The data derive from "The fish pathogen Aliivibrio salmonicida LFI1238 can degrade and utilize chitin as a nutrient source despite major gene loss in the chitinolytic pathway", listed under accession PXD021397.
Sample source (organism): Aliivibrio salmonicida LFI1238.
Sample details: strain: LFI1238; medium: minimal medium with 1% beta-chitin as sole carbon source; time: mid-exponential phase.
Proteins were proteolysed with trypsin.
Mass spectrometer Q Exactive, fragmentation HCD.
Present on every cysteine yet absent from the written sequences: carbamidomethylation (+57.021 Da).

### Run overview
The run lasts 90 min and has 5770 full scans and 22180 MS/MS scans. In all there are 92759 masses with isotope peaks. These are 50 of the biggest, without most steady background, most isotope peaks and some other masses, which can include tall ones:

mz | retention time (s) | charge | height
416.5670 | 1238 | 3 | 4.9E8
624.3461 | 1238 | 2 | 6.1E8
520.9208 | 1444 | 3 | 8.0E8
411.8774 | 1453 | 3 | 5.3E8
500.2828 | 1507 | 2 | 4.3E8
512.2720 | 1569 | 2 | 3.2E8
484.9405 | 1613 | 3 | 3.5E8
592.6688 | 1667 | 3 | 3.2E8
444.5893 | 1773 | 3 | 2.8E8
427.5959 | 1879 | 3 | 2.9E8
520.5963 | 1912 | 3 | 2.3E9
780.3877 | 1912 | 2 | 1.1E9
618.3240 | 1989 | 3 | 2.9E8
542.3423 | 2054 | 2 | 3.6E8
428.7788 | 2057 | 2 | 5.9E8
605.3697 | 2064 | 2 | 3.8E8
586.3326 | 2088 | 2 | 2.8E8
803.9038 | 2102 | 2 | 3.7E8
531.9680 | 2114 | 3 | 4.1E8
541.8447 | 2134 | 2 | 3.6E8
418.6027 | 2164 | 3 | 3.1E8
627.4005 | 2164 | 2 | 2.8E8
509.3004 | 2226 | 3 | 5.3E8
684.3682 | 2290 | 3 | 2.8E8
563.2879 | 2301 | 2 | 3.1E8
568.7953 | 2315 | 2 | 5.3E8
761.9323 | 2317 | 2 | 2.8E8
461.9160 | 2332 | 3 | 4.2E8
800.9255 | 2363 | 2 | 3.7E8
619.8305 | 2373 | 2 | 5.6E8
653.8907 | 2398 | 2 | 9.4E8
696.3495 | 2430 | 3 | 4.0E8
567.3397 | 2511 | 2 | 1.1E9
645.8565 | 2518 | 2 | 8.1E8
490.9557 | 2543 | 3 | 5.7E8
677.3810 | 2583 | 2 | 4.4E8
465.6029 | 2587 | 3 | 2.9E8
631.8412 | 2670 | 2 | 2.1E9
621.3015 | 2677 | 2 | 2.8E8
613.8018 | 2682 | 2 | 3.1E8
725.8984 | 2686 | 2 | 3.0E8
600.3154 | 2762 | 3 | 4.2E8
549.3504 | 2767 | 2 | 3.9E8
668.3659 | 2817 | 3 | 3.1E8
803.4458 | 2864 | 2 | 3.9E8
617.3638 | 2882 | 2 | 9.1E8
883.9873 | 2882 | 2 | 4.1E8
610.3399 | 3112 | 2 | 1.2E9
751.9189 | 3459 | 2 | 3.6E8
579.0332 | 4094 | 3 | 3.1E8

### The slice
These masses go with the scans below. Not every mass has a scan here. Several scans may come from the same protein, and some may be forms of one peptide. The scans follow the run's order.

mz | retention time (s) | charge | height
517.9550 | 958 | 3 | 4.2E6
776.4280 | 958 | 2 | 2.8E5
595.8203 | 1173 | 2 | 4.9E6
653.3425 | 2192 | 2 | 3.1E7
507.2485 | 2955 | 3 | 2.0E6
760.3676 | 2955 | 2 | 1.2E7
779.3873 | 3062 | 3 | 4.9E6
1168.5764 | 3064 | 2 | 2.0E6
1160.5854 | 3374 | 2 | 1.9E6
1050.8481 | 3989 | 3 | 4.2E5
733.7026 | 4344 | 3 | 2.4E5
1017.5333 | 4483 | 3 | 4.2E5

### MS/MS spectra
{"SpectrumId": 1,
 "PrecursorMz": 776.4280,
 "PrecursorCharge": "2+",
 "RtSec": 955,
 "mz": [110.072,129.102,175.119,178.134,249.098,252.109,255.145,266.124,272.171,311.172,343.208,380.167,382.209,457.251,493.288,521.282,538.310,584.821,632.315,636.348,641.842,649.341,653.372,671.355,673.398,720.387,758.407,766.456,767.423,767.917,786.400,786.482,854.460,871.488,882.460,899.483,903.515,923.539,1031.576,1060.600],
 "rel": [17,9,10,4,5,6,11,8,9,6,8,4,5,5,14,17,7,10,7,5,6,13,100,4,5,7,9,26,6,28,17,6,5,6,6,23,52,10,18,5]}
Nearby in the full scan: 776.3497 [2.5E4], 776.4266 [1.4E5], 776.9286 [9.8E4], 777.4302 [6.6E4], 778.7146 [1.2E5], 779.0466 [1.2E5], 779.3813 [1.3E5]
Labelled peaks: y1 +R at 175.119, y2 +P at 272.171, y3 +A at 343.208, y4 +N at 457.251, y6 +PV at 653.372, y7 +I at 766.456, y8 +H at 903.515, y9 +Q at 1031.576, y10^2 +H at 584.821, y11^2 +N at 641.842, b5 at 521.282, b6 +Q at 649.341, b7 +H at 786.400, b8 +I at 899.483, y2-NH3 at 255.145, y6-NH3 at 636.348, b6-NH3 at 632.315, b8-NH3 at 882.460, a5 at 493.288, a7 at 758.407, a8 at 871.488, precursor-H2O^2 at 767.423, precursor-NH3^2 at 767.917, NH internal at 252.109, HQ internal at 266.124, PVN internal at 311.172, NHQ internal at 380.167, PVNA internal at 382.209, Imm-H at 110.072
ID: LGVNHQHIPVNAPR (prob. 99%)
From: Catalase (catA, Q3LSM1)

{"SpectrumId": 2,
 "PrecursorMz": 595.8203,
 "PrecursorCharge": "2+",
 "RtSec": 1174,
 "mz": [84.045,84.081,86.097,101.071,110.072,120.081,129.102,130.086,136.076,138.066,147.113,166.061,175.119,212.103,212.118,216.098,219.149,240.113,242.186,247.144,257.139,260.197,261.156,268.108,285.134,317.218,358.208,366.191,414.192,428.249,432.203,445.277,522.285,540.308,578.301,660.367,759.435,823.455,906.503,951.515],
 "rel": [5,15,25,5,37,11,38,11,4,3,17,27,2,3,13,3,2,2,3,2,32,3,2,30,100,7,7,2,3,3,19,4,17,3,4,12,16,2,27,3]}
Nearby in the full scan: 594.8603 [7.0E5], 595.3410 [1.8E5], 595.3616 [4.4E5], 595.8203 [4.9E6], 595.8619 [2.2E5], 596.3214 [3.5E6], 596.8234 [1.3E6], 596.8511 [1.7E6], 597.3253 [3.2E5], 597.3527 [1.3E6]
Labelled peaks: y1 +K at 147.113, y2 +I at 260.197, y3 +G at 317.218, y4 +Q at 445.277, y6 +SQ at 660.367, y7 +V at 759.435, y8 +F at 906.503, y9^2 +H at 522.285, b2 +FH at 285.134, b3 +F at 432.203, y1-H2O at 129.102, y1-NH3 at 130.086, y2-H2O at 242.186, y4-NH3 at 428.249, b3-H2O at 414.192, a2 at 257.139, SQ internal at 216.098, FV-CO internal at 219.149, FV internal at 247.144, Imm-Q-NH3 at 84.045, Imm-K-NH3 at 84.081, Imm-L/I at 86.097, Imm-Q at 101.071, Imm-H at 110.072, Imm-F at 120.081
ID: FHFVSQQGIK (prob. 99%)
From: Catalase (catA, Q3LSM1)

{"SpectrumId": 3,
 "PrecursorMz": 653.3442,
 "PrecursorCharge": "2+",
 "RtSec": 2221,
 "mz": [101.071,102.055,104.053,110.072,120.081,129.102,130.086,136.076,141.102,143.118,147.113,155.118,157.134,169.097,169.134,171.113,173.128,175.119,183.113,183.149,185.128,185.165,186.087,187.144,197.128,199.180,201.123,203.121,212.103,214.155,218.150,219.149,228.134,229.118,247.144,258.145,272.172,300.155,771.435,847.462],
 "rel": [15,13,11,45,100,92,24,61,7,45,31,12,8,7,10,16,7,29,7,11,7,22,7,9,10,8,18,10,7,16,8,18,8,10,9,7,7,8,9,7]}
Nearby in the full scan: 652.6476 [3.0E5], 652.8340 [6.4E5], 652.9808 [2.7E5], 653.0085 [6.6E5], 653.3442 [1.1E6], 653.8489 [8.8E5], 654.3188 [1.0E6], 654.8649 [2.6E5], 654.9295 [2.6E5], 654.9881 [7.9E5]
Labelled peaks: y1 +R at 175.119, y8 at 847.462, a2 at 203.121, Imm-M at 104.053
ID: VMDLSVLNATSR (prob. 60%)
From: Thioesterase (VSAL_II0531, B6ERF2), if the peptide is right

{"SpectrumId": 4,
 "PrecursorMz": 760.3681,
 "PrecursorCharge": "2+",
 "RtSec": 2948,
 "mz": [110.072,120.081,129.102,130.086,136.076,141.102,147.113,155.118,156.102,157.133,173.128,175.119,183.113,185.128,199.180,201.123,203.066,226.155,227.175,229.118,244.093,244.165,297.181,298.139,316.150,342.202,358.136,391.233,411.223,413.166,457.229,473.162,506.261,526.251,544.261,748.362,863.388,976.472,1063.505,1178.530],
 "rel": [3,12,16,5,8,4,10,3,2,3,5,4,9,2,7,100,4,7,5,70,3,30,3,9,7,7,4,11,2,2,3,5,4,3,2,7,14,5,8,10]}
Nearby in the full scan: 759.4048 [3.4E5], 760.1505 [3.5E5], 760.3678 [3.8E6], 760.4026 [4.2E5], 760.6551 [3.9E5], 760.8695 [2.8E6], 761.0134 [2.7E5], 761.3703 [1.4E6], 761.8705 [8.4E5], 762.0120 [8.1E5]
Labelled peaks: y1 +K at 147.113, y2 +P at 244.165, y3 +F at 391.233, y4 +D at 506.261, y6 +NQ at 748.362, y7 +D at 863.388, y8 +I at 976.472, y9 +S at 1063.505, y10 +D at 1178.530, b2 +DL at 229.118, b3 +L at 342.202, b4 +D at 457.229, b5 +S at 544.261, y1-H2O at 129.102, y1-NH3 at 130.086, y2-H2O at 226.155, b5-H2O at 526.251, a2 at 201.123, LL-CO internal at 199.180, DS internal at 203.066, LL internal at 227.175, QD internal at 244.093, LDS-H2O internal at 298.139, LDS internal at 316.150, DNQ internal at 358.136, DNQD internal at 473.162, Imm-F at 120.081
ID: DLLDSIDNQDFPK (prob. 99%)
From: Catalase (catA, Q3LSM1)

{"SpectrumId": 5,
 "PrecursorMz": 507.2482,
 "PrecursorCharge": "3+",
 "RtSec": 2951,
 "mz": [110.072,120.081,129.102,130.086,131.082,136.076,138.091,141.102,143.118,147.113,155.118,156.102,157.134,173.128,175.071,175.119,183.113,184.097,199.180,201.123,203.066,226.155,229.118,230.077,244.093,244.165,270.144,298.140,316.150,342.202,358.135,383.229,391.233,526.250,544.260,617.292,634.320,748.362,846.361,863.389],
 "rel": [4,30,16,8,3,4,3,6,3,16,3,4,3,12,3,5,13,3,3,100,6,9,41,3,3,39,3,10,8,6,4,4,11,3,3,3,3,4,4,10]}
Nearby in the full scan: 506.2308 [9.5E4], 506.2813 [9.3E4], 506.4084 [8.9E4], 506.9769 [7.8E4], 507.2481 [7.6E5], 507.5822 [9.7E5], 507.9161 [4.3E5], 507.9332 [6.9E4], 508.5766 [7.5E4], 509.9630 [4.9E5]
The same neutral mass as scan 4, in a different charge state and at about the same time. Recurring here: that scan's b2, b3, b5, y1, y2, y3, y6 and y7.
Labelled peaks: y1 +K at 147.113, y2 +P at 244.165, y3 +F at 391.233, y5 +QD at 634.320, y6 +N at 748.362, y7 +D at 863.389, b2 +DL at 229.118, b3 +L at 342.202, b5 +DS at 544.260, y1-H2O at 129.102, y1-NH3 at 130.086, y2-H2O at 226.155, y5-NH3 at 617.292, y7-NH3 at 846.361, b5-H2O at 526.250, a2 at 201.123, DS-CO internal at 175.071, DS internal at 203.066, DN internal at 230.077, QD internal at 244.093, LDS-H2O internal at 298.140, LDS internal at 316.150, DNQ internal at 358.135, Imm-F at 120.081
ID: DLLDSIDNQDFPK (prob. 99%)
From: Catalase (catA, Q3LSM1)

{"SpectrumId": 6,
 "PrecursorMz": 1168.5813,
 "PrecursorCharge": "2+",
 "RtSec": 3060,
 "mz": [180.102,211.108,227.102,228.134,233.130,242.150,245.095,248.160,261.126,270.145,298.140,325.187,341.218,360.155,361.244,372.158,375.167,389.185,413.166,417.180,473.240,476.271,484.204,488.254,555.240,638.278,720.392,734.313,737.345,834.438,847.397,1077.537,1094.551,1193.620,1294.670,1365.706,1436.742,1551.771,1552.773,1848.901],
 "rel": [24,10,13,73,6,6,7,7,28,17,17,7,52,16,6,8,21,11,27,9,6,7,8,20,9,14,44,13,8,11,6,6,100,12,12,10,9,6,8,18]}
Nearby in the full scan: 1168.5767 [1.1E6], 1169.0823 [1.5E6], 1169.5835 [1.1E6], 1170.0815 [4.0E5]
Labelled peaks: y2 +TK at 248.160, y3 +L at 361.244, y4 +D at 476.271, y6 +PF at 720.392, y7 +N at 834.438, y9 +PY at 1094.551, y10 +V at 1193.620, y11 +T at 1294.670, y12 +A at 1365.706, y13 +A at 1436.742, y14 +D at 1551.771, y17 +PEA at 1848.901, b2 +VQ at 228.134, b3 +I at 341.218, b4 +M(+15.99) at 488.254, b2-NH3 at 211.108, b15-CH4SO at 1552.773, PE internal at 227.102, IM(+15.99)-CO internal at 233.130, QI internal at 242.150, M(+15.99)P internal at 245.095, IM(+15.99) internal at 261.126, PEA internal at 298.140, PFD internal at 360.155, PYN internal at 375.167, QIM(+15.99) internal at 389.185, PEAD internal at 413.166, PFDL internal at 473.240, PEADA internal at 484.204, PEADAA internal at 555.240, PYNPFD internal at 734.313
ID: VQIM(+15.99)PEADAATVPYNPFDLTK (prob. 99%)
From: Catalase (catA, Q3LSM1)

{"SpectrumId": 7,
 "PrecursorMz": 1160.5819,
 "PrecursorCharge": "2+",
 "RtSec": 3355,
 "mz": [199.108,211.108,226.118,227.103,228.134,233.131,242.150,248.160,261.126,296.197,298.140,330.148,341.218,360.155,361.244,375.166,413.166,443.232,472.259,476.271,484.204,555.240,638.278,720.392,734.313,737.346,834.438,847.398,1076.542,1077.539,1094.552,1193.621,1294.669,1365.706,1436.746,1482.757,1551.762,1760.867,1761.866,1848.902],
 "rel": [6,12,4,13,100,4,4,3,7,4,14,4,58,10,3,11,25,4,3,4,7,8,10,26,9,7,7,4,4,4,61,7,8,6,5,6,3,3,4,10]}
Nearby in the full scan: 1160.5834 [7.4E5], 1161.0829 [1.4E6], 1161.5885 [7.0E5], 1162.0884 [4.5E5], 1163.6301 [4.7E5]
Against scan 6, this peptide measures about 16.00 Da lighter. The peaks in common include that scan's y7, y9, y10, y11, y12, y13, y14 and y17. Moved by the same mass: scan 6's b4 to 472.259.
Labelled peaks: y2 +TK at 248.160, y3 +L at 361.244, y4 +D at 476.271, y6 +PF at 720.392, y7 +N at 834.438, y9 +PY at 1094.552, y10 +V at 1193.621, y11 +T at 1294.669, y12 +A at 1365.706, y13 +A at 1436.746, y14 +D at 1551.762, y17 +PEA at 1848.902, b2 +VQ at 228.134, b3 +I at 341.218, b4 +M at 472.259, y9-H2O at 1076.542, b2-NH3 at 211.108, PE-CO internal at 199.108, PE internal at 227.103, PY-CO internal at 233.131, QI internal at 242.150, PY internal at 261.126, PEA internal at 298.140, PFD internal at 360.155, PYN internal at 375.166, PEAD internal at 413.166, PEADA internal at 484.204, PEADAA internal at 555.240, PYNPFD internal at 734.313, y9-H2O 13C at 1077.539
ID: VQIMPEADAATVPYNPFDLTK (prob. 99%)
From: Catalase (catA, Q3LSM1)

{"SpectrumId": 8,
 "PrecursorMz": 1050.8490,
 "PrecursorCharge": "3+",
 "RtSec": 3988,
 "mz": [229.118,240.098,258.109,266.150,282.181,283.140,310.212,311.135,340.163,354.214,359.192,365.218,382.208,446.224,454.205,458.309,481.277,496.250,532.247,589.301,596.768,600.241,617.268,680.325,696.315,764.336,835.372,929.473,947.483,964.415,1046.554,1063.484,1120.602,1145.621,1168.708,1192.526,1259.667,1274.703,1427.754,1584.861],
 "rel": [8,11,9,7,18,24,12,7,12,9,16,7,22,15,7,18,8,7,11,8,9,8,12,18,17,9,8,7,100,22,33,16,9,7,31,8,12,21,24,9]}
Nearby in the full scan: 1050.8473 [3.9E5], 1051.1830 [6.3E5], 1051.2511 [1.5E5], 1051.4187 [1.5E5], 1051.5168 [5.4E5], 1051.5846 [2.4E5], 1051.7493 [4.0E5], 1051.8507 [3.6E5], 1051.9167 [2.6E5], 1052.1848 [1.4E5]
Labelled peaks: y3 +PDK at 359.192, y4 +S at 446.224, y6 +SF at 680.325, y9 +PGI at 947.483, y10 +V at 1046.554, y11 +V at 1145.621, y12 +N at 1259.667, y14 +PA at 1427.754, b3 +NPQ at 340.163, b4 +N at 454.205, b5 +Y at 617.268, b6 +F at 764.336, b7 +A at 835.372, b8 +E at 964.415, b9 +V at 1063.484, b10 +E at 1192.526, y9-H2O at 929.473, b5-NH3 at 600.241, EV internal at 229.118, EQ-H2O internal at 240.098, EQ internal at 258.109, NPA internal at 283.140, PANV internal at 382.208, PANVV internal at 481.277, PGISFS internal at 589.301
ID: NPQNYFAEVEQAAFNPANVVPGISFSPDK (prob. 99%)
From: Catalase (catA, Q3LSM1)

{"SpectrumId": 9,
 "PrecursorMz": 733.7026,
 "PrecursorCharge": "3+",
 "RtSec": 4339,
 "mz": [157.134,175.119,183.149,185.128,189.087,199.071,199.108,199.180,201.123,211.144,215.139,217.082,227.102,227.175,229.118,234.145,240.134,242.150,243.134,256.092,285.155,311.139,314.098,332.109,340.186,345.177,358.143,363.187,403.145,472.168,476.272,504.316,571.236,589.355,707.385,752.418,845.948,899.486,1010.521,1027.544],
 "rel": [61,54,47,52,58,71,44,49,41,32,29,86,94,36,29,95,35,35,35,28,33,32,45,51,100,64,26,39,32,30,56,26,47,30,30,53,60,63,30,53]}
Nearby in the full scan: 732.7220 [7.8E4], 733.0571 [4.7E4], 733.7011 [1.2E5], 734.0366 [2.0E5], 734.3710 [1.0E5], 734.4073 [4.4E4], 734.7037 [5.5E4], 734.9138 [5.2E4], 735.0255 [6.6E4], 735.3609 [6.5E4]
Labelled peaks: y2 +SK at 234.145, y3 +E at 363.187, y4 +I at 476.272, y5 +I at 589.355, y6 +Y at 752.418, y7 +F at 899.486, y8 +Q at 1027.544, b2 +DT at 217.082, b3 +D at 332.109, b4 +A at 403.145, y3-H2O at 345.177, y8-NH3 at 1010.521, b2-H2O at 199.071, b3-H2O at 314.098, b5-H2O at 472.168, b6-H2O at 571.236, a2 at 189.087, PE-CO internal at 199.108, LI-CO internal at 199.180, EL-CO internal at 215.139, PE internal at 227.102, LI internal at 227.175, IQ internal at 242.150, EL internal at 243.134, FY internal at 311.139, PEL internal at 340.186, MPE internal at 358.143
ID: DTDASVMPELIQFYIIESK (prob. 99%)
From: histidine kinase (VSAL_II0307, B6EQT3)

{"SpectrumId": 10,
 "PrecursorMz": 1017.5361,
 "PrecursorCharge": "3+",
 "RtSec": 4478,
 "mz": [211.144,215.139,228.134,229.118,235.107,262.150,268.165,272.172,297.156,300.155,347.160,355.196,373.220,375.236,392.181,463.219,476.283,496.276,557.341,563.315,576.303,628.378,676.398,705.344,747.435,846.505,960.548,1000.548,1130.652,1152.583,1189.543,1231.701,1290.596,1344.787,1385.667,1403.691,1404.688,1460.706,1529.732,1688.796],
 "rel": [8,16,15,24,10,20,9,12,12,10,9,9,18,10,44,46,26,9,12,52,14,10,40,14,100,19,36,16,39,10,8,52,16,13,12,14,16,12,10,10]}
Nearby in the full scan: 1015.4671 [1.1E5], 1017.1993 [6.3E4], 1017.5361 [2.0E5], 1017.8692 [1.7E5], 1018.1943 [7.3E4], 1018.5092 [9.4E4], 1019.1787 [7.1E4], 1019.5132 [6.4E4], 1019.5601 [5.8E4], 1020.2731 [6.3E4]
Labelled peaks: y2 +SR at 262.150, y3 +I at 375.236, y4 +T at 476.283, y5 +S at 563.315, y6 +L at 676.398, y7 +A at 747.435, y8 +V at 846.505, y9 +N at 960.548, y11 +LG at 1130.652, y12 +T at 1231.701, y13 +L at 1344.787, b2 +DL at 229.118, b3 +Y at 392.181, b4 +A at 463.219, b5 +L at 576.303, b6 +E at 705.344, b10 at 1189.543, b11 +T at 1290.596, b12 +L at 1403.691, b13 +G at 1460.706, y10-NH3 at 1000.548, b12-H2O at 1385.667, b14-H2O at 1529.732, TL internal at 215.139, YA internal at 235.107, b12 13C at 1404.688
ID: DLYALEFEAHTLGSSALTLGNVALSTISR picked at isotope +1 (prob. 99%)
From: histidine kinase (VSAL_II0307, B6EQT3)

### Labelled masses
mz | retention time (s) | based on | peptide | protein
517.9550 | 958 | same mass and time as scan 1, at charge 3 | LGVNHQHIPVNAPR | catA
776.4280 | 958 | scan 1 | LGVNHQHIPVNAPR | catA
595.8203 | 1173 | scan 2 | FHFVSQQGIK | catA
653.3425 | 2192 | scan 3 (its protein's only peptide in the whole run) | VMDLSVLNATSR (uncertain) | Thioesterase (B6ERF2), if the peptide is right (rests on one peptide)
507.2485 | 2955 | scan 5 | DLLDSIDNQDFPK | catA
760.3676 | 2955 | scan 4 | DLLDSIDNQDFPK | catA
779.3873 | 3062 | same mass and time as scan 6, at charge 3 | VQIM(+15.99)PEADAATVPYNPFDLTK | catA
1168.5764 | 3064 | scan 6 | VQIM(+15.99)PEADAATVPYNPFDLTK | catA
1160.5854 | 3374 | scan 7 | VQIMPEADAATVPYNPFDLTK | catA
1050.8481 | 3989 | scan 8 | NPQNYFAEVEQAAFNPANVVPGISFSPDK | catA
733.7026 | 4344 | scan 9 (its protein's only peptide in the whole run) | DTDASVMPELIQFYIIESK | histidine kinase (B6EQT3) (rests on one peptide)
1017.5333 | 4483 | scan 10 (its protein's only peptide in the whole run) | DLYALEFEAHTLGSSALTLGNVALSTISR picked at isotope +1 | histidine kinase (B6EQT3) (rests on one peptide)

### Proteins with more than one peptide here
- Scans 1, 2, 4, 5, 6, 7 and 8: 5 peptides of Catalase (catA, Q3LSM1). These scans cover residues 212-221, 242-254, 259-279, 299-327 and 344-357 of its 483 residues.
- Scans 9 and 10: 2 peptides of histidine kinase (VSAL_II0307, B6EQT3). These scans cover residues 653-671 and 685-713 of its 755 residues.